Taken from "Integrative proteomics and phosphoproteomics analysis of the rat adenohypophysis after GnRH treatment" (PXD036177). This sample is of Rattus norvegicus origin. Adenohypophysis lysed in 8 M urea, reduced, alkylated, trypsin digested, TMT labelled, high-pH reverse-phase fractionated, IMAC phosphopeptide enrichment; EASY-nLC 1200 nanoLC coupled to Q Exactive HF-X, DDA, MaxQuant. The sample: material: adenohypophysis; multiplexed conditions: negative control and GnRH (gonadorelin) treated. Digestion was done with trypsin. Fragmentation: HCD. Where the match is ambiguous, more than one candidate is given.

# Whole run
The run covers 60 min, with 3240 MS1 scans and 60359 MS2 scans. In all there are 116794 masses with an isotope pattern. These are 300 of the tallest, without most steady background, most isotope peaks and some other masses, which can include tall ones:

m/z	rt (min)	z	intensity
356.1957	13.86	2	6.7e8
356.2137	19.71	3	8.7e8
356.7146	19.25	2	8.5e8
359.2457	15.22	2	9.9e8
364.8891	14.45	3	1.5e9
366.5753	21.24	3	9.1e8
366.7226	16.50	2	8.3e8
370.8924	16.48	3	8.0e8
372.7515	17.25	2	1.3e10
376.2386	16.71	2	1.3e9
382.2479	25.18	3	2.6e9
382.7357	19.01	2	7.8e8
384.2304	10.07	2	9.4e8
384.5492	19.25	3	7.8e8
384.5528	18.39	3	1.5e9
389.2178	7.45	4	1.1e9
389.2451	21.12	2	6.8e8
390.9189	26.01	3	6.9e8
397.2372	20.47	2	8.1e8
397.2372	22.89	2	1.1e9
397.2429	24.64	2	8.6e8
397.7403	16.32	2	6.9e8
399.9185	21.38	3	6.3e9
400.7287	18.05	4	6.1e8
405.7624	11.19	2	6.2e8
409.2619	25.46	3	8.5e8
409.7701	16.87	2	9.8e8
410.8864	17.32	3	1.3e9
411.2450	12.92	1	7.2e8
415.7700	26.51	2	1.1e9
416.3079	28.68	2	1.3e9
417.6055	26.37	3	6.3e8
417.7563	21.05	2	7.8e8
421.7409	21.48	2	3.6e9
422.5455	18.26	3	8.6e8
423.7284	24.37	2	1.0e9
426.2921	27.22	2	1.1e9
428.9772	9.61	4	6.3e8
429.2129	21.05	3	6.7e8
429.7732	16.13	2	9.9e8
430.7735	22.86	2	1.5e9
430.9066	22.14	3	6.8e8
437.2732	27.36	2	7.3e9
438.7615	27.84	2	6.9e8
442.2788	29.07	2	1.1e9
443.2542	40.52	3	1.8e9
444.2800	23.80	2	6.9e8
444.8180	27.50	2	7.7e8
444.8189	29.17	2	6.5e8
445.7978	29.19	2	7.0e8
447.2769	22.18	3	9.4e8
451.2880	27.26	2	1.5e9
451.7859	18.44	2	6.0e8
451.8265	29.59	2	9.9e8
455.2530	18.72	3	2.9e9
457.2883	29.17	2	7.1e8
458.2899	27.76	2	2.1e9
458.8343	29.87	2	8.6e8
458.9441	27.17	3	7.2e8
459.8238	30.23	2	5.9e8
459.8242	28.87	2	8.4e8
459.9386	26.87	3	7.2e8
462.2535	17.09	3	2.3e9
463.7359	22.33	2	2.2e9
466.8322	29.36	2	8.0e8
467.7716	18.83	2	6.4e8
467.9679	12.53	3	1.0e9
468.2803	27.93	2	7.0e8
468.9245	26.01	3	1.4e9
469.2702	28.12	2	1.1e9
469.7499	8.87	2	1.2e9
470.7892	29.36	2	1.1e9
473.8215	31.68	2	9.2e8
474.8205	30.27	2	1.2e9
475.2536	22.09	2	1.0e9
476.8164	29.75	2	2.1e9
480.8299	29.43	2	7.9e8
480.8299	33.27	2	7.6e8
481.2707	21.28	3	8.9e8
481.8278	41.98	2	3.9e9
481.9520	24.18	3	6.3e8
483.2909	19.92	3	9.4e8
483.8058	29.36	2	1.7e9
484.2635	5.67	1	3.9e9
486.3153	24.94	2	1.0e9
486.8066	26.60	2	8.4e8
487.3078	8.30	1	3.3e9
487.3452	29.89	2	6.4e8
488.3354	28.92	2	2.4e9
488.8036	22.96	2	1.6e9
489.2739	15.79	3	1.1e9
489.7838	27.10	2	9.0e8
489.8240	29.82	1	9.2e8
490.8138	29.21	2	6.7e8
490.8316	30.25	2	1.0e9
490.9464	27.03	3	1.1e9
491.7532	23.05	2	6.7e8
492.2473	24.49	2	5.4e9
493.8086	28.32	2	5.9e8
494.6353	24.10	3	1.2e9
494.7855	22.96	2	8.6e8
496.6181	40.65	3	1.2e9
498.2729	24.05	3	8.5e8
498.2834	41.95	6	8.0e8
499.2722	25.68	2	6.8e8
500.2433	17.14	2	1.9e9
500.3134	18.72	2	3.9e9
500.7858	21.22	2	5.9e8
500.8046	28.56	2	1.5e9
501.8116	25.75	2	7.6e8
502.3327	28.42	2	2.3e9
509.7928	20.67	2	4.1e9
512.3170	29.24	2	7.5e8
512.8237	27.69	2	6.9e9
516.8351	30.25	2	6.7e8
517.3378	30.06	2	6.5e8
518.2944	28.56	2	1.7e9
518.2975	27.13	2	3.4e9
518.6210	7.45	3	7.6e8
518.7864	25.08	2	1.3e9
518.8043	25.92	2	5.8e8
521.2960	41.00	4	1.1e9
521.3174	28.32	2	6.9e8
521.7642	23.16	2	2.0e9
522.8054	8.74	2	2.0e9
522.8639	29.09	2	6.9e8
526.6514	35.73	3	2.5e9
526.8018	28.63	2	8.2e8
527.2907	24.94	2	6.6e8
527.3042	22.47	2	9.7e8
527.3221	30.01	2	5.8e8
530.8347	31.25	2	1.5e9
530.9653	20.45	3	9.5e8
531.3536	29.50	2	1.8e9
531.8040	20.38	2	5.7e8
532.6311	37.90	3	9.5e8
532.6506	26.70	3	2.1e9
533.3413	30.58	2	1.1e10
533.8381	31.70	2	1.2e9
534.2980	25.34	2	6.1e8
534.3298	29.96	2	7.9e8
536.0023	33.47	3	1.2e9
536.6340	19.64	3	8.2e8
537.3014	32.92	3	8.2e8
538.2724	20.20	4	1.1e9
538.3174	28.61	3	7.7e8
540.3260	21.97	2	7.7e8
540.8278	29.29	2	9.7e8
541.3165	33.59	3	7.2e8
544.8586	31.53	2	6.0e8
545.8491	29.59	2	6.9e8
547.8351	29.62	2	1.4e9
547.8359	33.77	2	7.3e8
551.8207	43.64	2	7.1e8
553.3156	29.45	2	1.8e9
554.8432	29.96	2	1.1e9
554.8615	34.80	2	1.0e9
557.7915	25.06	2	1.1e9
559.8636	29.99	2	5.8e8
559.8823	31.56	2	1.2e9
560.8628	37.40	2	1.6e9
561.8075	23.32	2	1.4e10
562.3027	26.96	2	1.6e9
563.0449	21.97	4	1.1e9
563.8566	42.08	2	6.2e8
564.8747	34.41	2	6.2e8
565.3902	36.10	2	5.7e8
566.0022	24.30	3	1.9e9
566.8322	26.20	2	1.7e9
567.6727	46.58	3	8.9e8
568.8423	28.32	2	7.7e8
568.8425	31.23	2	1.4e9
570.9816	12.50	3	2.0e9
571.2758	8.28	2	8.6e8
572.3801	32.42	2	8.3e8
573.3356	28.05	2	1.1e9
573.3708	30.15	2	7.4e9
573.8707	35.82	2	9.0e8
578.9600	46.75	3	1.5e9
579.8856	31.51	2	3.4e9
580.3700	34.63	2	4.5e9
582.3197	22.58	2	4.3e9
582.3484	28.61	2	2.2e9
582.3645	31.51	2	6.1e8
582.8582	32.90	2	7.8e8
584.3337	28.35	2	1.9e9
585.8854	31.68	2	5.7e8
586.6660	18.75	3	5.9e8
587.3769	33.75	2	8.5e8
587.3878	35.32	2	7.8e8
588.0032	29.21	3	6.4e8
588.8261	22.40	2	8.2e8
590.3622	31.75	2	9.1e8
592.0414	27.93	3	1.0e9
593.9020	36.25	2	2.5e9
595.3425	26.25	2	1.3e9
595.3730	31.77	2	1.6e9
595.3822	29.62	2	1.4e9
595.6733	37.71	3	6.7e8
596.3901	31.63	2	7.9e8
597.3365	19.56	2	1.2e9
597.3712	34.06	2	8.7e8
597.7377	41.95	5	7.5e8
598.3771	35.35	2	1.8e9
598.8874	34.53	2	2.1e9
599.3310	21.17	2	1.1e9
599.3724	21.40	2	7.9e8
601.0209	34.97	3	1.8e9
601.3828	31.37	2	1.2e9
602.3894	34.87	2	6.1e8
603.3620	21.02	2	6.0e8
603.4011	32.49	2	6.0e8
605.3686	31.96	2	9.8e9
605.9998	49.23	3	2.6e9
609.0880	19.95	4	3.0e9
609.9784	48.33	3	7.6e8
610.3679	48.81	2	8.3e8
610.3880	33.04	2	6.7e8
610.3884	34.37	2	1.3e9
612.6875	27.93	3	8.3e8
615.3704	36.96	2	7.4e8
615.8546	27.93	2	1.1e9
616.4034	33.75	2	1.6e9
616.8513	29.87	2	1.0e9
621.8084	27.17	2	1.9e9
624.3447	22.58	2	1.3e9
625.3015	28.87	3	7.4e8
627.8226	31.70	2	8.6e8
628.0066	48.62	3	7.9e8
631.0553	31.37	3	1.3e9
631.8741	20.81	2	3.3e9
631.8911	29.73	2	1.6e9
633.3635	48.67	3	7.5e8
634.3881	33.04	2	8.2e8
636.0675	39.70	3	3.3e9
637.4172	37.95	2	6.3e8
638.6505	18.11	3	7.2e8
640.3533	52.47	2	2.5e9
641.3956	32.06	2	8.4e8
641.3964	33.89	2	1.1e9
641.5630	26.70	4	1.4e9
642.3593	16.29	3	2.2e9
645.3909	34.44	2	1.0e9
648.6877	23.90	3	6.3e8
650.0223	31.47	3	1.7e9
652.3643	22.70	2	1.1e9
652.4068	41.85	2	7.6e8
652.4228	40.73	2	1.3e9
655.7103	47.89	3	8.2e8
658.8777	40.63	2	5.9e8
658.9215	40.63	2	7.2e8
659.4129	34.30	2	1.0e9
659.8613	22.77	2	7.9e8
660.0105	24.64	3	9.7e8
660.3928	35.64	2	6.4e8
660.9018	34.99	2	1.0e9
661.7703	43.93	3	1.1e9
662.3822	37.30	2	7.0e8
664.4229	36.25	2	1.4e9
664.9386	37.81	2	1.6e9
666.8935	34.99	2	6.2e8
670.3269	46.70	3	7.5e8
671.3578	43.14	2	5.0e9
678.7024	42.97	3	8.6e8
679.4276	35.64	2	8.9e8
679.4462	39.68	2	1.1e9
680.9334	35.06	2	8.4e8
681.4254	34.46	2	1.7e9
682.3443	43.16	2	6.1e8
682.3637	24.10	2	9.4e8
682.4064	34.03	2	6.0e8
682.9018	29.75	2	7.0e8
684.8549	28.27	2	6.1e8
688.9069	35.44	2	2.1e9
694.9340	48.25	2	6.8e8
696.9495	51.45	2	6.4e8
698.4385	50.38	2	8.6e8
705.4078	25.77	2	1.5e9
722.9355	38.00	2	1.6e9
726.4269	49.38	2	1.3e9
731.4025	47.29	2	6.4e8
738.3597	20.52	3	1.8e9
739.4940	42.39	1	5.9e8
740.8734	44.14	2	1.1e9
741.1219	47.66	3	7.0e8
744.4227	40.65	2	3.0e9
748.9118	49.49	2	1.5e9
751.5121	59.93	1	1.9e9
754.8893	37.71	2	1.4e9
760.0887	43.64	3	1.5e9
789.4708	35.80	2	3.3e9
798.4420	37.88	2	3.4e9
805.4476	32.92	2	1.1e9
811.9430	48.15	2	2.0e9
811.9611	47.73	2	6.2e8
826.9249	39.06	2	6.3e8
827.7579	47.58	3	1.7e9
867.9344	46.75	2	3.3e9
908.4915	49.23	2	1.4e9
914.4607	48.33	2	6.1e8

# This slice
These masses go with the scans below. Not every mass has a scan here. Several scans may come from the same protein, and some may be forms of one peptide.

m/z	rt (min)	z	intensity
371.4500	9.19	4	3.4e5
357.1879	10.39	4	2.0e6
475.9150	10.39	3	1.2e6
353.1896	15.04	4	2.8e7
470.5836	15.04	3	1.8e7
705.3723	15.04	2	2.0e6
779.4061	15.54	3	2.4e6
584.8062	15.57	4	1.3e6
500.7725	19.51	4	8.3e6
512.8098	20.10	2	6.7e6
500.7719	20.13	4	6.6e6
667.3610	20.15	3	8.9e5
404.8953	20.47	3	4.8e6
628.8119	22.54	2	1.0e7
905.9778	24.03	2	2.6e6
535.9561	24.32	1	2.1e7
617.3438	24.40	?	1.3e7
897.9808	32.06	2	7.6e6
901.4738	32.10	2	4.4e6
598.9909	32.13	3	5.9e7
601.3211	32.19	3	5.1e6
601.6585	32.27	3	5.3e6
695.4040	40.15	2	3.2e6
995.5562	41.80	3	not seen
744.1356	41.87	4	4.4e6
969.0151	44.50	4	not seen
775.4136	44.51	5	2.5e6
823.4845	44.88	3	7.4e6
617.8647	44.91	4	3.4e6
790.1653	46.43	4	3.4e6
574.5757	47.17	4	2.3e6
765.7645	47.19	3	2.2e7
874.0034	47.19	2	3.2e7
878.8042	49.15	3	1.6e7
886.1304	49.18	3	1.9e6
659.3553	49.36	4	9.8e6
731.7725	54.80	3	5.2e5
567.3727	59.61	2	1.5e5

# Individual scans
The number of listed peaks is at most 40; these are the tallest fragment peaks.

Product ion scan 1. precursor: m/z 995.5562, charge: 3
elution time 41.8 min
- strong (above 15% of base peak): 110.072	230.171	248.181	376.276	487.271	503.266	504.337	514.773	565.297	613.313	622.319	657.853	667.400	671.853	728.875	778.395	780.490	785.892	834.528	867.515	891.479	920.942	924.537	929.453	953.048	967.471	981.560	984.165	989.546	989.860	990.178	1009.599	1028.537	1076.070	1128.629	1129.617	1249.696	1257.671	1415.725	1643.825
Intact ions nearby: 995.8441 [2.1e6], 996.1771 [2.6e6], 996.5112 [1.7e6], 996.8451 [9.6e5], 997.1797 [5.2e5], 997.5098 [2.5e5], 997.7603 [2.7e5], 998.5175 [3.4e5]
Fragment matches: nothing assigned
Candidate peptides: not identified

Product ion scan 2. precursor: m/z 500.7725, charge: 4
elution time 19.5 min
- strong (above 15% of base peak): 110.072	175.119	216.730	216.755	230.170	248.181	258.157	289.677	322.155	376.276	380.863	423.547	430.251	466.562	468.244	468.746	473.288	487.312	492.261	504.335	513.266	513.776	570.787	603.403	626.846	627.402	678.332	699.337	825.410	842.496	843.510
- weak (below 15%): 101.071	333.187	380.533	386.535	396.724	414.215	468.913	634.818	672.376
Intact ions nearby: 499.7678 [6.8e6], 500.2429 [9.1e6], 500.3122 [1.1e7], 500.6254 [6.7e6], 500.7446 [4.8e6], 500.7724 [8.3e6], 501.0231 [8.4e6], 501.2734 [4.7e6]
Fragment matches: 504.335 y2 | 376.276 y1 | 230.170 cleaved tag | 110.072 immonium H | 570.787 b7^2 | 423.547 b8^3 | 603.403 y3 | 487.312 y2-NH3 | 699.337 b9^2 | 466.562 b9^3 | 842.496 y5-H2O | 380.863 b7^3 | 101.071 immonium Q | 634.818 b8^2
Candidate peptides:
#1 [+229.1629]-RMEELHN[+0.9840]QEVQK[+229.1629] | 0.90
Protein: Non-POU domain-containing octamer-binding protein (Nono, Q5FVM4)

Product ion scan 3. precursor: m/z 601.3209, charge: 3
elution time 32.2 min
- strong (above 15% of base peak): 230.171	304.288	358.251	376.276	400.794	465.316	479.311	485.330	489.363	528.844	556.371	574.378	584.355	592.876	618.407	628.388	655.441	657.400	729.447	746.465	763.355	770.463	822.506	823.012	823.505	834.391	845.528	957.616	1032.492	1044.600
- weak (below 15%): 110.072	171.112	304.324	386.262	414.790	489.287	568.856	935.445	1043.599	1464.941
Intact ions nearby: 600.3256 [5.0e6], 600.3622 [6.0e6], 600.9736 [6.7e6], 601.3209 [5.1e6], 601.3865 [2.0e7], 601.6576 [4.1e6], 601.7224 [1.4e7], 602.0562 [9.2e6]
Fragment matches: 770.463 b6 | 230.171 cleaved tag | 556.371 b4 | 763.355 y7 | 834.391 y8 | 485.330 b3 | 1032.492 y10 | 655.441 b5 | 489.287 y5 | 386.262 b2 | 935.445 y9
Candidate peptides:
#1 [+229.1629]-GVVAVDPTANC[+57.0215]GSGLR | 0.99
Protein: Amino acid transporter (Q8K3F0)

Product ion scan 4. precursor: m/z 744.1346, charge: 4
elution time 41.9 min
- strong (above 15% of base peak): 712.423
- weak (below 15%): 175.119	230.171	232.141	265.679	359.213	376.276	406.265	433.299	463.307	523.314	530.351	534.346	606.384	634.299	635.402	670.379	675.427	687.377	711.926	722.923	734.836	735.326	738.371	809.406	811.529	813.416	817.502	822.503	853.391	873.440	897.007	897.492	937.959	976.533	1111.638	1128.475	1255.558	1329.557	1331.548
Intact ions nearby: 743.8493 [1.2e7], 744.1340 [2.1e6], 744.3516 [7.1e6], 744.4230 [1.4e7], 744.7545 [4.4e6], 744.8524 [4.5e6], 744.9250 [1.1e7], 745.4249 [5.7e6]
Fragment matches: 230.171 cleaved tag | 376.276 y1 | 937.959 b12^2 | 809.406 b10^2 | 670.379 y3 | 687.377 b8^2 | 606.384 y3-CH4SO | 523.314 y2 | 873.440 b11^2
Candidate peptides:
#1 [+229.1629]-K[+229.1629]QQNESAEDEQELSEVFM[+15.9949]K[+229.1629] isolated at M+1 | 0.90
Protein: RNA polymerase II subunit D (Polr2d, D4A259)

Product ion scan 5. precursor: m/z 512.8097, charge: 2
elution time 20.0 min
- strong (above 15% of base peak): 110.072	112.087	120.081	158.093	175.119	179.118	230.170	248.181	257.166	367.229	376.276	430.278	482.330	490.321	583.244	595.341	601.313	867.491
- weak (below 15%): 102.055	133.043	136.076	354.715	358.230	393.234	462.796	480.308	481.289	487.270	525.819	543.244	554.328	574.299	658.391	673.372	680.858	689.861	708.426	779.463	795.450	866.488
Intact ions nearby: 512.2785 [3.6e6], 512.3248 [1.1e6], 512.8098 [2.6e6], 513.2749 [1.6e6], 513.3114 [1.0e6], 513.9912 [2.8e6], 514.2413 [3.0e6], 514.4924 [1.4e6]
Fragment matches: 175.119 y1 | 110.072 immonium H | 230.170 cleaved tag | 430.278 y4 | 595.341 b3 | 158.093 y1-NH3 | 367.229 b1 | 112.087 immonium R-NH3 | 708.426 b4 | 779.463 b5 | 658.391 y6 | 354.715 b4^2
Candidate peptides:
#1 [+229.1629]-HLDLAAR | 0.99
Protein: OXA1L, mitochondrial inner membrane protein (Oxa1l, D3ZRH1)

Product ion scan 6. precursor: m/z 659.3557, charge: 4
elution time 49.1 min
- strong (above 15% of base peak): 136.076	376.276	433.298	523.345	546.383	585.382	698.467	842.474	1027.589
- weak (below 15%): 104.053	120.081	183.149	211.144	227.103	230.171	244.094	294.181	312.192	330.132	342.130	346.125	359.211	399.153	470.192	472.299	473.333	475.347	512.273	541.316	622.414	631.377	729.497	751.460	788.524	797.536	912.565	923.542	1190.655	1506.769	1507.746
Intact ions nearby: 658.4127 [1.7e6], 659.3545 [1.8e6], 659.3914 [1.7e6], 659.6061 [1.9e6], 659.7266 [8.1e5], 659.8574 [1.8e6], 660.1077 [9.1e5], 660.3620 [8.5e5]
Fragment matches: 433.298 y2 | 546.383 y3 | 376.276 y1 | 698.467 b4 | 136.076 immonium Y | 585.382 b3 | 1027.589 b7 | 797.536 b5 | 230.171 cleaved tag | 342.130 internal DPE | 472.299 b2 | 912.565 b6 | 399.153 internal PEDG | 227.103 internal PE | 470.192 internal PEDGA | 330.132 internal VDD | 1506.769 b11 | 1190.655 b8 | 244.094 internal DGA | 359.211 b1
Candidate peptides:
#1 [+229.1629]-EIILVDDYSNDPEDGALLGK[+229.1629] | 0.99
Protein: Polypeptide N-acetylgalactosaminyltransferase (Galnt2, D3ZFD2)

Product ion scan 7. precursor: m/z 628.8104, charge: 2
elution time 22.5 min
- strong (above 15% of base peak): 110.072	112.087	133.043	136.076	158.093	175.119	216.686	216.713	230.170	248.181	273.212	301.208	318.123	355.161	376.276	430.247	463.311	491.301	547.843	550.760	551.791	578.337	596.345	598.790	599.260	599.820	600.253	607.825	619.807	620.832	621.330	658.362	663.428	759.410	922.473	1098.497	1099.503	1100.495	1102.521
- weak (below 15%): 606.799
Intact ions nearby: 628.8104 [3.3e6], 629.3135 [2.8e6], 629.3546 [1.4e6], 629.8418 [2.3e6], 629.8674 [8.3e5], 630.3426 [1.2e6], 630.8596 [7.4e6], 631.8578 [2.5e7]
Fragment matches: 230.170 cleaved tag | 658.362 b4 | 599.260 y4 | 175.119 y1 | 136.076 immonium Y | 619.807 parent-H2O^2 | 759.410 b5 | 318.123 y2-NH3 | 301.208 b1 | 922.473 b6 | 133.043 immonium C(cam) | 430.247 b2 | 158.093 y1-NH3 | 273.212 a1 | 112.087 immonium R-NH3
Candidate peptides:
#1 [+229.1629]-AELDTYC[+57.0215]R | 0.99
Protein: MHC class II RT1D beta1 chain antigen (RT1-Db1b, O98182)

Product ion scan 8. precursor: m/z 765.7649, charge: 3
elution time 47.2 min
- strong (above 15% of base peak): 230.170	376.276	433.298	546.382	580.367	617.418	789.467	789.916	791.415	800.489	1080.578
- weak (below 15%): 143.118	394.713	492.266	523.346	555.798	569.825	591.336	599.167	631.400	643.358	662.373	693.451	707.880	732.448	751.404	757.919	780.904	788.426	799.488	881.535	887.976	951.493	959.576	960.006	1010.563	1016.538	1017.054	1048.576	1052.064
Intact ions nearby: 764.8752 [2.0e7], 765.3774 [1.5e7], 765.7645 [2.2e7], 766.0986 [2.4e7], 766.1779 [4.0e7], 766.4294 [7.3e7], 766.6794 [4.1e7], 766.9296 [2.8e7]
Fragment matches: 580.367 y3 | 376.276 y1 | 230.170 cleaved tag | 707.880 b10^2 | 693.451 y4 | 569.825 b8^2 | 881.535 b6 | 751.404 b11^2 | 523.346 y2 | 643.358 b9^2 | 1010.563 y7 | 951.493 b15-H2O^2
Candidate peptides:
#1 [+229.1629]-VRPGELEQFESTIGFK[+229.1629] | 0.99
Protein: Erythrocyte membrane protein band 4.1-like 2 (Epb41l2, A0A0G2K162)

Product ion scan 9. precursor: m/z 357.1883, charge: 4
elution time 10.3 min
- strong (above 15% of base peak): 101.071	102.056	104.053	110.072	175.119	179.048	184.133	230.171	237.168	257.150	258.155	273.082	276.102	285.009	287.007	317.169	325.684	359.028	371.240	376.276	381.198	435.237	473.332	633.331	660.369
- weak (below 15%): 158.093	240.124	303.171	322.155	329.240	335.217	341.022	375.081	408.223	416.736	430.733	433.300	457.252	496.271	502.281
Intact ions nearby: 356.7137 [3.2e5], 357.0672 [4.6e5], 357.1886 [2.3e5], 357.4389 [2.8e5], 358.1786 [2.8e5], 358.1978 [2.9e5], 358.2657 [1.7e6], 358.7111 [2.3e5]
Fragment matches: 110.072 immonium H | 381.198 b4^2 | 371.240 y3-CH4SO | 175.119 y1 | 230.171 cleaved tag | 258.155 y2-CH4SO | 104.053 immonium M | 633.331 b3 | 101.071 immonium Q | 102.056 immonium E | 435.237 y3 | 317.169 b3^2 | 430.733 b5^2 | 158.093 y1-NH3 | 496.271 b2 | 502.281 y4-CH4SO | 322.155 y2
Candidate peptides:
#1 [+229.1629]-HEHQVMLM[+15.9949]R | 0.95
Protein: Non-POU domain-containing octamer-binding protein (Nono, Q5FVM4)

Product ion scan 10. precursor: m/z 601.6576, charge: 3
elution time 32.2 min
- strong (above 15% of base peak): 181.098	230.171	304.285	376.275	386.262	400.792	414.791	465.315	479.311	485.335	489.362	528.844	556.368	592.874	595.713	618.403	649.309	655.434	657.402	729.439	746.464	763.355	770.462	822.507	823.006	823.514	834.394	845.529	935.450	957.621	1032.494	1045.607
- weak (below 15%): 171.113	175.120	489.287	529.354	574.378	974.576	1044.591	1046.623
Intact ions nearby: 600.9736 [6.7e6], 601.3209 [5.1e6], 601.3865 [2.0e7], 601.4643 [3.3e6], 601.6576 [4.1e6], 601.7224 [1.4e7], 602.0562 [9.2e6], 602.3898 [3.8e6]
Fragment matches: 230.171 cleaved tag | 556.368 b4 | 770.462 b6 | 485.335 b3 | 834.394 y8 | 763.355 y7 | 655.434 b5 | 649.309 y6 | 935.450 y9 | 1032.494 y10 | 386.262 b2 | 175.120 y1 | 489.287 y5
Candidate peptides:
#1 [+229.1629]-GVVAVDPTANC[+57.0215]GSGLR isolated at M+1 | 0.99
Protein: Amino acid transporter (Q8K3F0)

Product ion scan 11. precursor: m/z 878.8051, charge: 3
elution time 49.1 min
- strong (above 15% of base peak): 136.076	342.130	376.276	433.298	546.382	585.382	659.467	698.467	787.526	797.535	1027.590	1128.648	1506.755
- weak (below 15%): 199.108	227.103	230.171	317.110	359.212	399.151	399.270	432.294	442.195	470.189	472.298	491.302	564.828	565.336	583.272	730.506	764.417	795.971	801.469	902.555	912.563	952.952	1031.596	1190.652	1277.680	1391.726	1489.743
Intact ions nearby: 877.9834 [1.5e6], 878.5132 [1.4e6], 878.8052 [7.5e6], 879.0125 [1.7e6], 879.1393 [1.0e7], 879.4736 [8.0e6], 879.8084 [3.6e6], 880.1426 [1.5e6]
The same neutral mass as scan 6, at another charge and at about the same time. The peaks in common include that scan's b5, b6, b7, b8, b11, y1, y2 and y3.
Fragment matches: 433.298 y2 | 546.382 y3 | 659.467 y4 | 698.467 b4 | 1027.590 b7 | 797.535 b5 | 585.382 b3 | 376.276 y1 | 1506.755 b11 | 1128.648 y9 | 342.130 internal DPE | 136.076 immonium Y | 787.526 y6 | 912.563 b6 | 1190.652 b8 | 472.298 b2 | 230.171 cleaved tag | 227.103 internal PE | 564.828 y9^2 | 399.151 internal PEDG | 902.555 y7 | 470.189 internal PEDGA | 730.506 y5 | 1277.680 b9 | 359.212 b1 | 583.272 internal PEDGAL | 1391.726 b10 | 317.110 internal SND | 199.108 internal PE-CO | 1031.596 y8
Candidate peptides:
#1 [+229.1629]-EIILVDDYSNDPEDGALLGK[+229.1629] | 0.99
Protein: Polypeptide N-acetylgalactosaminyltransferase (Galnt2, D3ZFD2)

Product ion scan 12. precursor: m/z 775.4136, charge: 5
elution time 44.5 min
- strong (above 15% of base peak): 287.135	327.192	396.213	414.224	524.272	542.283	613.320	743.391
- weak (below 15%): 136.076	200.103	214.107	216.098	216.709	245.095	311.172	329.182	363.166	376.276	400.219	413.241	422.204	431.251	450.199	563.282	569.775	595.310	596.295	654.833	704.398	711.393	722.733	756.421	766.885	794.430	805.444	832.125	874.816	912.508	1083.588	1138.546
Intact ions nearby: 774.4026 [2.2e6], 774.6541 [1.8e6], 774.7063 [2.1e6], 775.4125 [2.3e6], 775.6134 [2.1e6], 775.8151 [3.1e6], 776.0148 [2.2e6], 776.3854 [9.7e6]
Fragment matches: 794.430 y21^3 | 722.733 y18^3 | 832.125 y22^3 | 704.398 b5 | 874.816 y24^3 | 756.421 y19^3 | 912.508 y25^3 | 1138.546 b9 | 1083.588 y18^2 | 805.444 b6
Candidate peptides:
#1 [+229.1629]-FGQAATM[+15.9949]EGIGAIGGTPPAFNRPAPGAEFAPNK[+229.1629]R | 0.60
Protein: Non-POU domain-containing octamer-binding protein (Nono, Q5FVM4), if the peptide is right

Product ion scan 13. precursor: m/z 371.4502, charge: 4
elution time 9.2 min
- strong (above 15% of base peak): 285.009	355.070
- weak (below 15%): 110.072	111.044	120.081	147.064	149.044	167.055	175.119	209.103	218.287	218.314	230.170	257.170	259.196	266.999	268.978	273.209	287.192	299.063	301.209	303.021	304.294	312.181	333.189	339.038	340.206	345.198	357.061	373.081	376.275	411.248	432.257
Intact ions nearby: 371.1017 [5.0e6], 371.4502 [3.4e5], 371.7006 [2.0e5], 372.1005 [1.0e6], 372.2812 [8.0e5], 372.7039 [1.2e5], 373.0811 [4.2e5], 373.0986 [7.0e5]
Fragment matches: 110.072 immonium H | 345.198 b1 | 175.119 y1 | 230.170 cleaved tag | 312.181 y2 | 411.248 y3
Candidate peptides:
#1 [+229.1629]-DPHLNEHVHR | 0.40
Protein: Connector enhancer of kinase suppressor of Ras 1 (Cnksr1, A0A8I6AN25), if the peptide is right

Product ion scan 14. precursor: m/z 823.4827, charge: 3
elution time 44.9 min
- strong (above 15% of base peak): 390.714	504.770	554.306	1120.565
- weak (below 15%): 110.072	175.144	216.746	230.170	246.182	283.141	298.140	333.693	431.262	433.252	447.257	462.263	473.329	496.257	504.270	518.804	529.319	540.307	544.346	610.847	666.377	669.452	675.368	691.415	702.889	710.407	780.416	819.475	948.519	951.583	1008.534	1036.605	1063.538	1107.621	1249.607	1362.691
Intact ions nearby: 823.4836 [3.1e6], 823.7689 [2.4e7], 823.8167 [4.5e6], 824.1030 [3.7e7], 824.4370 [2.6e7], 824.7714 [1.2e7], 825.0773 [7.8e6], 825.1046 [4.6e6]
Fragment matches: 473.329 y2 | 669.452 y4 | 951.583 y7 | 462.263 b6^2 | 518.804 b7^2 | 702.889 b11^2 | 110.072 immonium H | 1036.605 b7 | 230.170 cleaved tag
Candidate peptides:
#1 [+229.1629]-NLESHLLAPAEIPGQPVPK[+229.1629] | 0.90
Protein: Eukaryotic translation initiation factor 4E nuclear import factor 1 (Eif4enif1, A0A8I6A9M0)

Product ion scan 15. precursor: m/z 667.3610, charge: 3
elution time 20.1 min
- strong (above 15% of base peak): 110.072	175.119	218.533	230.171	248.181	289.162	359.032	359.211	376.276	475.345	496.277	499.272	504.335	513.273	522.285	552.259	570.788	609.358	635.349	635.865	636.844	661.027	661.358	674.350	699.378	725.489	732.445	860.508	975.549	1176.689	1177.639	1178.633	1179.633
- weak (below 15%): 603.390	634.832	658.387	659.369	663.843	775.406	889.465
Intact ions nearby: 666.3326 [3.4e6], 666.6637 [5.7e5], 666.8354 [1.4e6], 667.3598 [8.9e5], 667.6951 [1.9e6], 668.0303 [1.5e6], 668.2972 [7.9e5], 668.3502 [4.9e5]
The same neutral mass as scan 2, in a different charge state. Recurring here: that scan's b7^2, y1 and y2.
Fragment matches: 570.788 b7^2 | 230.171 cleaved tag | 376.276 y1 | 110.072 immonium H | 860.508 y5 | 661.358 parent-H2O^3 | 513.273 b6^2 | 504.335 y2 | 732.445 y4 | 775.406 b4
Candidate peptides:
#1 [+229.1629]-RMEELHN[+0.9840]QEVQK[+229.1629] | 0.98
Protein: Non-POU domain-containing octamer-binding protein (Nono, Q5FVM4)

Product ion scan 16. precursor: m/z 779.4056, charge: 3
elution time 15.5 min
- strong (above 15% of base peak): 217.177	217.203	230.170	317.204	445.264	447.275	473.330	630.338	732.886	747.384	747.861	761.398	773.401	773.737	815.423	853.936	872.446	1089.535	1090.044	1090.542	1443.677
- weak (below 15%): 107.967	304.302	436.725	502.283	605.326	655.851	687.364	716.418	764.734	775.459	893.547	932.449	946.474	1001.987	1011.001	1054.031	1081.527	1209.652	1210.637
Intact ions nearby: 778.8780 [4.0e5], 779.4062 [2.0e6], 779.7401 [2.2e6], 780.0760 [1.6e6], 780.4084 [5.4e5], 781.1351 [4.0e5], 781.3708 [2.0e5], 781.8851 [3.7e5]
Fragment matches: 447.275 y5^2 | 773.737 parent-NH3^3 | 473.330 y2 | 815.423 b6 | 230.170 cleaved tag | 1443.677 b14 | 761.398 y13^2 | 773.401 parent-H2O^3 | 630.338 b4 | 872.446 b7 | 317.204 b1 | 853.936 y15^2 | 732.886 y12^2 | 445.264 b2 | 687.364 b5 | 946.474 y17^2 | 605.326 y9^2 | 932.449 b17^2 | 502.283 b3 | 893.547 y5 | 1209.652 y9 | 1001.987 y18-NH3^2 | 655.851 y10^2 | 775.459 y4-NH3
Candidate peptides:
#1 [+229.1629]-SQGQGQGPGTGSGDTYRPK[+229.1629] | 0.99
Protein: C-Jun-amino-terminal kinase-interacting protein 1 (Mapk8ip1, Q9R237)

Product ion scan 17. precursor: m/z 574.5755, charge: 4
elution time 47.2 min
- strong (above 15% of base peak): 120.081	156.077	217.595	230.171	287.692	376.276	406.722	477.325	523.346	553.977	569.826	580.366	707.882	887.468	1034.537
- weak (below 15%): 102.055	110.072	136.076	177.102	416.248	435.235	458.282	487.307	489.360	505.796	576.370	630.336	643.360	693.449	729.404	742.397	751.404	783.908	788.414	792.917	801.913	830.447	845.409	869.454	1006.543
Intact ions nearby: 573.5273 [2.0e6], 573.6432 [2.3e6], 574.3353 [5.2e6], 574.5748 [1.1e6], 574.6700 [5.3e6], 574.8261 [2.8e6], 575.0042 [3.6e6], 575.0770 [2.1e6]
The same neutral mass as scan 8, in a different charge state and at about the same time. Recurring here: scan 8's b8^2, b9^2, b10^2, b11^2, y1, y2, y3 and y4.
Fragment matches: 120.081 immonium F | 376.276 y1 | 580.366 y3 | 569.826 b8^2 | 230.171 cleaved tag | 707.882 b10^2 | 523.346 y2 | 643.360 b9^2 | 792.917 b12-H2O^2 | 102.055 immonium E | 742.397 b11-H2O^2 | 751.404 b11^2 | 693.449 y4 | 505.796 b7^2
Candidate peptides:
#1 [+229.1629]-VRPGELEQFESTIGFK[+229.1629] | 0.99
Protein: Erythrocyte membrane protein band 4.1-like 2 (Epb41l2, A0A0G2K162)

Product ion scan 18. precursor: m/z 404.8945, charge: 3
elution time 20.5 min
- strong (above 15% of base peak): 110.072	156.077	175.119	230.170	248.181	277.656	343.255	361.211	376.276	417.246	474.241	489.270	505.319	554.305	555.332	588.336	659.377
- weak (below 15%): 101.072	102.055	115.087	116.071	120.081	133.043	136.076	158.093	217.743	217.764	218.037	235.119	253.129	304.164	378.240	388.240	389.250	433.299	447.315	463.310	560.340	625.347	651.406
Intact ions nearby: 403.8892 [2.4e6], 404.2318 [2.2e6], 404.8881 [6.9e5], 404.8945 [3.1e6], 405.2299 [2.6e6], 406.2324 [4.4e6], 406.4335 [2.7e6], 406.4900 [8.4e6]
Fragment matches: 110.072 immonium H | 175.119 y1 | 489.270 b2 | 230.170 cleaved tag | 554.305 y4 | 417.246 y3 | 588.336 b3 | 361.211 b1 | 659.377 b4 | 277.656 y4^2 | 625.347 y5 | 560.340 a3 | 101.072 immonium Q | 304.164 y2 | 102.055 immonium E | 158.093 y1-NH3
Candidate peptides:
#1 [+229.1629]-MQVAHLER | 0.99
Protein: RNA helicase (Dhx15, D3ZD97)

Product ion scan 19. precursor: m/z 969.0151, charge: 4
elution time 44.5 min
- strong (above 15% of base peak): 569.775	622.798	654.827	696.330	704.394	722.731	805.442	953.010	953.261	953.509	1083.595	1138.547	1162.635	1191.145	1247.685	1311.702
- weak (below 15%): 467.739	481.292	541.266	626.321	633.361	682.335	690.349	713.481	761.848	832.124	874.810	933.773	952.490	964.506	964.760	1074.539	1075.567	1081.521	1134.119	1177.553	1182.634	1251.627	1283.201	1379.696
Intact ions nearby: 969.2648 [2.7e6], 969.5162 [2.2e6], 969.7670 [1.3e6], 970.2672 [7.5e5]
Fragment matches: 1191.145 y21^2 | 1083.595 y18^2 | 953.509 parent-CH4SO^4 iso2 | 953.261 parent-CH4SO^4 iso1 | 953.010 parent-CH4SO^4 | 1311.702 y24^2 | 1247.685 y22^2 | 704.394 b5 | 1138.547 b9 | 722.731 y18^3 | 1162.635 y20^2 | 805.442 b6 | 964.760 parent-NH3^4 | 952.490 b7 | 1251.627 b10 | 874.810 y24^3 | 1283.201 y23^2 | 832.124 y22^3 | 1081.521 b8 | 964.506 parent-H2O^4 | 1182.634 y21-NH3^2 | 633.361 b4 | 1134.119 y19^2 | 1379.696 b12 | 481.292 y6^2 | 1074.539 b9-CH4SO
Candidate peptides:
#1 [+229.1629]-FGQAATM[+15.9949]EGIGAIGGTPPAFNRPAPGAEFAPNK[+229.1629]R | 0.90
Protein: Non-POU domain-containing octamer-binding protein (Nono, Q5FVM4)

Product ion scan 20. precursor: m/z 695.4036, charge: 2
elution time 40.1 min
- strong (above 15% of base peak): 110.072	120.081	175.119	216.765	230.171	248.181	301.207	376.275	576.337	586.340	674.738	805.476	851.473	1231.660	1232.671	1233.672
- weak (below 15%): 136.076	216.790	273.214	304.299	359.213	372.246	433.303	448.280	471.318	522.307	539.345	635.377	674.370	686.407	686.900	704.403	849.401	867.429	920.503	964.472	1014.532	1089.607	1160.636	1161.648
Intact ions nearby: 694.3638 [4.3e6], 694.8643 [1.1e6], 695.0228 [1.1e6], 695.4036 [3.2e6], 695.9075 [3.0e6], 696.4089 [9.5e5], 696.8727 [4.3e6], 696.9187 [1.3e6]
Fragment matches: 230.171 cleaved tag | 376.275 y1 | 301.207 b1 | 120.081 immonium F | 851.473 b5 | 576.337 b3 | 686.407 y3 | 1089.607 y6 | 686.900 parent-NH3^2 | 273.214 a1 | 539.345 y2 | 136.076 immonium Y | 448.280 b2 | 704.403 b4 | 1014.532 b6 | 522.307 y2-NH3
Candidate peptides:
#1 [+229.1629]-AFQQFYK[+229.1629] | 0.99
Protein: C-Jun-amino-terminal kinase-interacting protein 1 (Mapk8ip1, Q9R237)

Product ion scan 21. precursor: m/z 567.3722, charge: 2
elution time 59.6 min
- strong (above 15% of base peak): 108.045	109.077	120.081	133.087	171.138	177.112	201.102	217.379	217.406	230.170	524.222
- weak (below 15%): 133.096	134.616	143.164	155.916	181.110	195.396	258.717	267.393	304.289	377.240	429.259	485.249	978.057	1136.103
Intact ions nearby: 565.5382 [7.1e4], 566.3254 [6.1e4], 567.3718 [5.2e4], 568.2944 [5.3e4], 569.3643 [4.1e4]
Fragment matches: nothing assigned
Candidate peptides: none found

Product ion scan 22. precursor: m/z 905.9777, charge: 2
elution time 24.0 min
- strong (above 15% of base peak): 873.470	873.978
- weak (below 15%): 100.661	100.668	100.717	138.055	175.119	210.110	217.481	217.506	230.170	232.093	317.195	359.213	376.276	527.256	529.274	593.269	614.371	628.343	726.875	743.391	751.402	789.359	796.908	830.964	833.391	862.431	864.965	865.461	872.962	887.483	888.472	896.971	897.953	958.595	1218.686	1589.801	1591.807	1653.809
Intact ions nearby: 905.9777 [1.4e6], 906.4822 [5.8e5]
Fragment matches: 873.978 parent-CH4SO^2 | 175.119 y1 | 230.170 cleaved tag | 896.971 parent-H2O^2 | 317.195 y3 | 1218.686 b6 | 359.213 b1 | 789.359 y7-CH4SO | 593.269 y5 | 958.595 b4 | 726.875 y10^2 | 529.274 y5-CH4SO
Candidate peptides:
#1 [+229.1629]-EK[+229.1629]LEMEM[+15.9949]EAAR | 0.90
Protein: Non-POU domain-containing octamer-binding protein (Nono, Q5FVM4)

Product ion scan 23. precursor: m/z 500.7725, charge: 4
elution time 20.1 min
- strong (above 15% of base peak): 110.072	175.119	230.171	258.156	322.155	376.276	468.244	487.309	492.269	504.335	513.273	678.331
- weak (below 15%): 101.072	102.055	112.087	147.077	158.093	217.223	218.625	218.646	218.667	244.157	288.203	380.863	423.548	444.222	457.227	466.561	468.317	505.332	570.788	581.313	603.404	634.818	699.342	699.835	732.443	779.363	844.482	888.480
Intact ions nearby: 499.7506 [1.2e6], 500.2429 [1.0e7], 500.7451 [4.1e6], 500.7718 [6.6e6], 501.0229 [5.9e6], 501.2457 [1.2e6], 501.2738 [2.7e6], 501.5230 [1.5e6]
The same precursor as scan 2. Shared peaks include scan 2's b7^3, b8^2, b8^3, b9^2, b9^3, y1, y2 and y3.
Fragment matches: 504.335 y2 | 376.276 y1 | 513.273 b6^2 | 110.072 immonium H | 230.171 cleaved tag | 487.309 y2-NH3 | 570.788 b7^2 | 603.404 y3 | 634.818 b8^2 | 466.561 b9^3 | 423.548 b8^3 | 699.342 b9^2 | 888.480 b5 | 101.072 immonium Q | 102.055 immonium E | 112.087 immonium R-NH3 | 244.157 y2-NH3^2 | 380.863 b7^3 | 732.443 y4
Candidate peptides:
#1 [+229.1629]-RMEELHN[+0.9840]QEVQK[+229.1629] | 0.98
Protein: Non-POU domain-containing octamer-binding protein (Nono, Q5FVM4)

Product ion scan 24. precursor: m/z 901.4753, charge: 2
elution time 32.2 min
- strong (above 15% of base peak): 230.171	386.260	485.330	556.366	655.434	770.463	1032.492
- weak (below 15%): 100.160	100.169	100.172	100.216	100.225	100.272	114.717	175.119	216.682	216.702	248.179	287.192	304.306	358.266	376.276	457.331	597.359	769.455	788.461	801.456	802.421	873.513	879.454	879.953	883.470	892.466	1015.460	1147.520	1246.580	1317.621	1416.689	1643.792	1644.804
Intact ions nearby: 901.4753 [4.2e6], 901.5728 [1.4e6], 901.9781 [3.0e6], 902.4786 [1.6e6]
Same neutral mass as scan 3, in a different charge state and at about the same time. Recurring here: scan 3's b2, b3, b4, b5, b6 and y10.
Fragment matches: 1032.492 y10 | 770.463 b6 | 386.260 b2 | 485.330 b3 | 230.171 cleaved tag | 556.366 b4 | 655.434 b5 | 1147.520 y11 | 1317.621 y13 | 1416.689 y14 | 358.266 a2 | 175.119 y1 | 287.192 b1 | 1246.580 y12 | 892.466 parent-H2O^2 | 1015.460 y10-NH3 | 457.331 a3
Candidate peptides:
#1 [+229.1629]-GVVAVDPTANC[+57.0215]GSGLR | 0.90
Protein: Amino acid transporter (Q8K3F0)

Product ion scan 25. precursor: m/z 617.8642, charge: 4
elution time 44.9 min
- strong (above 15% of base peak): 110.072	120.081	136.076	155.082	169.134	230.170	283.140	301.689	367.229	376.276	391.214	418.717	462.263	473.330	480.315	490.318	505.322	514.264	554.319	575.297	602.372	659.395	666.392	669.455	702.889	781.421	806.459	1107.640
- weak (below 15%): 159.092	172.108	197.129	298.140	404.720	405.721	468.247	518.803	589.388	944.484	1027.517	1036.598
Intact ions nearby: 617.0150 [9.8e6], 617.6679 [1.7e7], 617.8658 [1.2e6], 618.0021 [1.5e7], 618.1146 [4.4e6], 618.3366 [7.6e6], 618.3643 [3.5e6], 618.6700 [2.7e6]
The same neutral mass as scan 14, at another charge and at about the same time. The peaks in common include scan 14's b6^2, b7, b7^2, b11^2, y2 and y4.
Fragment matches: 473.330 y2 | 376.276 y1 | 283.140 internal PGQ | 230.170 cleaved tag | 554.319 b8^2 | 702.889 b11^2 | 669.455 y4 | 110.072 immonium H | 1107.640 b8 | 462.263 b6^2 | 518.803 b7^2 | 298.140 internal PAE | 1036.598 b7 | 405.721 b5^2
Candidate peptides:
#1 [+229.1629]-NLESHLLAPAEIPGQPVPK[+229.1629] | 0.90
Protein: Eukaryotic translation initiation factor 4E nuclear import factor 1 (Eif4enif1, A0A8I6A9M0)
Likely co-fragmented peptide: [+229.1629]-HLWDYTFGPEK[+229.1629] [z=3] - 480.315 b2 | 505.322 y2 | 602.372 y3 | 659.395 y4 | 666.392 b3 | 781.421 b4 | 806.459 y5 | 944.484 b5

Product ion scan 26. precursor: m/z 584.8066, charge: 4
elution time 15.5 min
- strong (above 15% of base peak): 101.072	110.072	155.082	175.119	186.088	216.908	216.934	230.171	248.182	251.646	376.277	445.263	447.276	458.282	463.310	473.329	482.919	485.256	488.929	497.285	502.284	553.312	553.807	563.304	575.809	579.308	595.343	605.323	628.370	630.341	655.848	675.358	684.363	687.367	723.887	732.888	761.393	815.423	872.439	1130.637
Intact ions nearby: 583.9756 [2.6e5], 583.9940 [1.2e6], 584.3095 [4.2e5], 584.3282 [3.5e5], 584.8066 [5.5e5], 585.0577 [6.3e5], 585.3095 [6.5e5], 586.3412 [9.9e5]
Same neutral mass as scan 16, in a different charge state and at about the same time. Shared peaks include that scan's b6, b7, y2, y5^2, y9^2, y10^2, y12^2 and y13^2.
Fragment matches: 605.323 y9^2 | 732.888 y12^2 | 630.341 b4 | 684.363 y11^2 | 230.171 cleaved tag | 815.423 b6 | 761.393 y13^2 | 655.848 y10^2 | 872.439 b7 | 502.284 b3 | 101.072 immonium Q | 186.088 internal QG | 687.367 b5 | 488.929 y12^3 | 447.276 y5^2 | 376.277 y1 | 473.329 y2 | 445.263 b2 | 485.256 b3-NH3 | 155.082 internal GP | 675.358 y11-H2O^2 | 723.887 y12-H2O^2
Candidate peptides:
#1 [+229.1629]-SQGQGQGPGTGSGDTYRPK[+229.1629] | 0.99
Protein: C-Jun-amino-terminal kinase-interacting protein 1 (Mapk8ip1, Q9R237)

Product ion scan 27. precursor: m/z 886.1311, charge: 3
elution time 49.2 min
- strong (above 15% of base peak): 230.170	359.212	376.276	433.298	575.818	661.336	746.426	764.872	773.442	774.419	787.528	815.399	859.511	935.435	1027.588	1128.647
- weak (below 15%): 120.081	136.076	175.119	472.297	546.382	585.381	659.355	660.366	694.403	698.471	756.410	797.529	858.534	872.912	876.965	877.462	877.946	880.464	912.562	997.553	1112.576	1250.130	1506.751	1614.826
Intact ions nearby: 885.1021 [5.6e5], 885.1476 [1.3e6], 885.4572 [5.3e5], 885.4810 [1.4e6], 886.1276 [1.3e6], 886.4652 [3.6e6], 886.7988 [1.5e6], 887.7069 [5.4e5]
Against scan 6, the neutral mass is about 21.98 Da heavier. The peaks in common include that scan's b4, b5, b6, b7, b11, y1, y2 and y3.
Fragment matches: 575.818 y9^2 | 230.170 cleaved tag | 787.528 y6 | 376.276 y1 | 359.212 b1 | 433.298 y2 | 1027.588 b7 | 815.399 y13^2 | 585.381 b3 | 472.297 b2 | 872.912 y14^2 | 912.562 b6 | 1506.751 b11 | 546.382 y3 | 698.471 b4 | 136.076 immonium Y | 797.529 b5
Candidate peptides:
#1 [+229.1629]-EIILVDDYSNDPEDGALLGK[+229.1629] and a sodium ion in place of a proton (+21.982 Da), position not fixed by the fragments | 0.90
Protein: Polypeptide N-acetylgalactosaminyltransferase (Galnt2, D3ZFD2)

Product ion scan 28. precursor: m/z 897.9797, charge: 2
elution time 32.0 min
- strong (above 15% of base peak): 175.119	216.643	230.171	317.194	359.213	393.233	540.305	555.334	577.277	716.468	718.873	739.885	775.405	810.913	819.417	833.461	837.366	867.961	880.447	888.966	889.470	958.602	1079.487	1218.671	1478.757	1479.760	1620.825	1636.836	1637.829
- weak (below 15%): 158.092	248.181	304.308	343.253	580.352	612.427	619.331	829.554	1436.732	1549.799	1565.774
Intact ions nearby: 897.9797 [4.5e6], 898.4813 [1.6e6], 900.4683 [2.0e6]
Relative to scan 22, this peptide measures about 16.00 Da lighter. Shared peaks include scan 22's b1, b4, b6, y1 and y3. Shifted by that mass, divided by the ion's charge: scan 22's y5 to 577.277, y10^2 to 718.873.
Fragment matches: 889.470 parent-NH3^2 | 175.119 y1 | 230.171 cleaved tag | 317.194 y3 | 577.277 y5 | 837.366 y7 | 1218.671 b6 | 718.873 y10^2 | 1620.825 b10 | 775.405 b9^2 | 958.602 b4 | 810.913 b10^2 | 739.885 b8^2 | 888.966 parent-H2O^2 | 1479.760 b8 iso1 | 716.468 b2 | 359.213 b1 | 1478.757 b8 | 1079.487 y9 | 829.554 b3 | 1436.732 y10 | 1549.799 b9 | 158.092 y1-NH3
Candidate peptides:
#1 [+229.1629]-EK[+229.1629]LEMEMEAAR | 0.99
Protein: Non-POU domain-containing octamer-binding protein (Nono, Q5FVM4)

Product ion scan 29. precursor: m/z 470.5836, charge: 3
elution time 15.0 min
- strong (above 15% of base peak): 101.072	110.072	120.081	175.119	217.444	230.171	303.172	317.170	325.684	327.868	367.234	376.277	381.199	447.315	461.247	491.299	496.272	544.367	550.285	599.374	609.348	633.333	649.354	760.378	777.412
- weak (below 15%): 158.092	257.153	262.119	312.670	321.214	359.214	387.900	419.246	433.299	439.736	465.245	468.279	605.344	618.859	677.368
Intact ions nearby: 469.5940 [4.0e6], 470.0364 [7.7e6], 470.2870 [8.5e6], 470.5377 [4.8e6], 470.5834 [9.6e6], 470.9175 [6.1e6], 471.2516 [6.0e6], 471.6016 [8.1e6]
Relative to scan 9, the neutral mass is about 16.00 Da lighter. Recurring here: scan 9's b2, b3, b3^2, b4^2 and y1. Shifted by that mass: scan 9's y3 to 419.246.
Fragment matches: 110.072 immonium H | 496.272 b2 | 230.171 cleaved tag | 649.354 y5 | 550.285 y4 | 381.199 b4^2 | 175.119 y1 | 633.333 b3 | 101.072 immonium Q | 367.234 b1 | 777.412 y6 | 317.170 b3^2 | 468.279 a2 | 419.246 y3 | 158.092 y1-NH3
Candidate peptides:
#1 [+229.1629]-HEHQVMLMR | 0.99
Protein: Non-POU domain-containing octamer-binding protein (Nono, Q5FVM4)

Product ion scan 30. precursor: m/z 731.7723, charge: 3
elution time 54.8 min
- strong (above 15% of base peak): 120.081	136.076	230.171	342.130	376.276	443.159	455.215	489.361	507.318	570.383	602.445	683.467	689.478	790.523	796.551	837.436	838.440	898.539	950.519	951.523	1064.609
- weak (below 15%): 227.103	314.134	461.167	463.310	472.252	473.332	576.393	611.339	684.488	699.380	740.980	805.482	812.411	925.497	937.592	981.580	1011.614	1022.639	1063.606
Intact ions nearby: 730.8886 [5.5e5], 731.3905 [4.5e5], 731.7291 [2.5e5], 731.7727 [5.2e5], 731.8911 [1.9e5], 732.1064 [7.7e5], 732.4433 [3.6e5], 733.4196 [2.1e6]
Fragment matches: 796.551 b5 | 376.276 y1 | 489.361 y2 | 683.467 b4 | 689.478 y4 | 570.383 b3 | 790.523 y5 | 120.081 immonium F | 230.171 cleaved tag | 602.445 y3 | 227.103 internal PE | 937.592 y6 | 314.134 internal PES | 461.167 internal PESM[+15.9949] | 699.380 y10^2 | 1022.639 b7
Candidate peptides:
#1 [+229.1629]-VLQIIPESM[+15.9949]FTSLLK[+229.1629] | 0.99
Protein: WASH complex subunit 5 (Washc5, A0A8I6AFP0)

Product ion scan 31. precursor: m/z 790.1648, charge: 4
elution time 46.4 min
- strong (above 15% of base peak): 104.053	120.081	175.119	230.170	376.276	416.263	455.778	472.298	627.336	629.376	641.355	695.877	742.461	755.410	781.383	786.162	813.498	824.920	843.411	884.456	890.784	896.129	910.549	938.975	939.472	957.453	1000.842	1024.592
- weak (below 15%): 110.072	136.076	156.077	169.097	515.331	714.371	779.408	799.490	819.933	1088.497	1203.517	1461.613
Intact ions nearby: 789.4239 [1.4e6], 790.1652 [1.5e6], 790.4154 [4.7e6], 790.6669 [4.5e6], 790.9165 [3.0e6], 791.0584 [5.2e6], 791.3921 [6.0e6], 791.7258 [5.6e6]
Fragment matches: 695.877 y11^2 | 175.119 y1 | 641.355 b9^2 | 755.410 b11^2 | 884.456 b13^2 | 824.920 y13^2 | 230.170 cleaved tag | 120.081 immonium F | 939.472 y15^2 iso1 | 890.784 b20^3 | 472.298 b2 | 938.975 y15^2 | 896.129 y22^3 | 819.933 b12^2
Candidate peptides:
#1 [+229.1629]-LEARPELQDLDEEFRENNIEIVTR | 0.90
Protein: WASH complex subunit 5 (Washc5, A0A8I6AFP0)

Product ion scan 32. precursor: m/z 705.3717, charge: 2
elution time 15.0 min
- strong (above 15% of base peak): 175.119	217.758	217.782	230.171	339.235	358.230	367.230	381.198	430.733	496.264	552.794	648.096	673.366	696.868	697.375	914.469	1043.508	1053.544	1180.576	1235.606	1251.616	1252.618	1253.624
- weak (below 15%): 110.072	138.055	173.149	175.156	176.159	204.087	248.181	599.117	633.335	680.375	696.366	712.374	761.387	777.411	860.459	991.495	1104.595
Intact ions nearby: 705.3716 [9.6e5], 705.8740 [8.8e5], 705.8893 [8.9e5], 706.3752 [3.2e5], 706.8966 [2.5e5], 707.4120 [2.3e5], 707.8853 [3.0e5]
Same neutral mass as scan 29, in a different charge state and at about the same time. Recurring here: that scan's b1, b2, b3, b4^2, y1 and y6.
Fragment matches: 230.171 cleaved tag | 175.119 y1 | 496.264 b2 | 914.469 y7 | 1043.508 y8 | 367.230 b1 | 430.733 b5^2 | 381.198 b4^2 | 1235.606 b8 | 697.375 parent-NH3^2 iso1 | 339.235 a1 | 696.868 parent-NH3^2 | 552.794 b7^2 | 633.335 b3 | 696.366 parent-H2O^2 | 1104.595 b7 | 860.459 b5 | 991.495 b6 | 110.072 immonium H | 777.411 y6 | 761.387 b4
Candidate peptides:
#1 [+229.1629]-HEHQVMLMR | 0.99
Protein: Non-POU domain-containing octamer-binding protein (Nono, Q5FVM4)

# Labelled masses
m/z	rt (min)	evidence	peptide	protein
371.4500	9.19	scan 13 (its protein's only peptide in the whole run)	[+229.1629]-DPHLNEHVHR (only a guess)	Cnksr1, if the peptide is right (rests on one peptide)
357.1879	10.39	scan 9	[+229.1629]-HEHQVMLM[+15.9949]R	Nono
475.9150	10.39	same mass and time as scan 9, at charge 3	[+229.1629]-HEHQVMLM[+15.9949]R	Nono
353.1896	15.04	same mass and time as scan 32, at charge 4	[+229.1629]-HEHQVMLMR	Nono
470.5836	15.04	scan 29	[+229.1629]-HEHQVMLMR	Nono
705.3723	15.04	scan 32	[+229.1629]-HEHQVMLMR	Nono
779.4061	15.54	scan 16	[+229.1629]-SQGQGQGPGTGSGDTYRPK[+229.1629]	Mapk8ip1
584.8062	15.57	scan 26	[+229.1629]-SQGQGQGPGTGSGDTYRPK[+229.1629]	Mapk8ip1
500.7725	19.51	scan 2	[+229.1629]-RMEELHN[+0.9840]QEVQK[+229.1629]	Nono
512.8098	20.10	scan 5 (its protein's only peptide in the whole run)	[+229.1629]-HLDLAAR	Oxa1l (rests on one peptide)
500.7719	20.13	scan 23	[+229.1629]-RMEELHN[+0.9840]QEVQK[+229.1629]	Nono
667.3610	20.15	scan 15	[+229.1629]-RMEELHN[+0.9840]QEVQK[+229.1629]	Nono
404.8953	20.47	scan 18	[+229.1629]-MQVAHLER	Dhx15
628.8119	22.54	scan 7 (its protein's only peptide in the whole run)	[+229.1629]-AELDTYC[+57.0215]R	RT1-Db1b (rests on one peptide)
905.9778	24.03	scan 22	[+229.1629]-EK[+229.1629]LEMEM[+15.9949]EAAR	Nono
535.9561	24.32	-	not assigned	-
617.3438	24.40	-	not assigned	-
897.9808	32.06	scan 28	[+229.1629]-EK[+229.1629]LEMEMEAAR	Nono
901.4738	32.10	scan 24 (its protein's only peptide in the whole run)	[+229.1629]-GVVAVDPTANC[+57.0215]GSGLR	Amino acid transporter (Q8K3F0) (rests on one peptide)
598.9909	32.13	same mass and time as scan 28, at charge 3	[+229.1629]-EK[+229.1629]LEMEMEAAR	Nono
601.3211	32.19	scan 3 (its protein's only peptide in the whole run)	[+229.1629]-GVVAVDPTANC[+57.0215]GSGLR	Amino acid transporter (Q8K3F0) (rests on one peptide)
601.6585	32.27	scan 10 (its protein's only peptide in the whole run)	[+229.1629]-GVVAVDPTANC[+57.0215]GSGLR isolated at M+1	Amino acid transporter (Q8K3F0) (rests on one peptide)
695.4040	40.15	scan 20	[+229.1629]-AFQQFYK[+229.1629]	Mapk8ip1
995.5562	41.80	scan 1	not assigned	-
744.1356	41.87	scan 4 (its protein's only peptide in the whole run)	[+229.1629]-K[+229.1629]QQNESAEDEQELSEVFM[+15.9949]K[+229.1629] isolated at M+1	Polr2d (rests on one peptide)
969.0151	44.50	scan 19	[+229.1629]-FGQAATM[+15.9949]EGIGAIGGTPPAFNRPAPGAEFAPNK[+229.1629]R	Nono
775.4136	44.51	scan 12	[+229.1629]-FGQAATM[+15.9949]EGIGAIGGTPPAFNRPAPGAEFAPNK[+229.1629]R (uncertain)	Nono, if the peptide is right
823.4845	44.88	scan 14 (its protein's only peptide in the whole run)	[+229.1629]-NLESHLLAPAEIPGQPVPK[+229.1629]	Eif4enif1 (rests on one peptide)
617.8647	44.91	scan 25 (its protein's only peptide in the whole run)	[+229.1629]-NLESHLLAPAEIPGQPVPK[+229.1629]	Eif4enif1 (rests on one peptide)
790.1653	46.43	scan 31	[+229.1629]-LEARPELQDLDEEFRENNIEIVTR	Washc5
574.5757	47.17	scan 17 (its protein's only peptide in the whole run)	[+229.1629]-VRPGELEQFESTIGFK[+229.1629]	Epb41l2 (rests on one peptide)
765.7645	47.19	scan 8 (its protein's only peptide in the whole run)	[+229.1629]-VRPGELEQFESTIGFK[+229.1629]	Epb41l2 (rests on one peptide)
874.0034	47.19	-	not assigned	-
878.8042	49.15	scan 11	[+229.1629]-EIILVDDYSNDPEDGALLGK[+229.1629]	Galnt2
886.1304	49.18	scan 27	[+229.1629]-EIILVDDYSNDPEDGALLGK[+229.1629] with a sodium ion in place of a proton (+21.982 Da) (unlocalised)	Galnt2
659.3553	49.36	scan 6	[+229.1629]-EIILVDDYSNDPEDGALLGK[+229.1629]	Galnt2
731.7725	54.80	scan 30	[+229.1629]-VLQIIPESM[+15.9949]FTSLLK[+229.1629]	Washc5
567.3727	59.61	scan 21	not assigned	-

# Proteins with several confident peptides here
- Scans 2, 9, 15, 19, 22, 23, 28, 29 and 32: 4 peptides of Non-POU domain-containing octamer-binding protein (Nono, Q5FVM4). These scans cover residues 299-318, 330-341 and 440-473 of its 476 residues. Scan 12 may belong here too.
- Scans 16, 20 and 26: 2 peptides of C-Jun-amino-terminal kinase-interacting protein 1 (Mapk8ip1, Q9R237). These scans cover residues 138-156 and 687-693 of its 708 residues.
- Scans 30 and 31: 2 peptides of WASH complex subunit 5 (Washc5, A0A8I6AFP0). These scans cover residues 71-94 and 626-640 of its 1161 residues.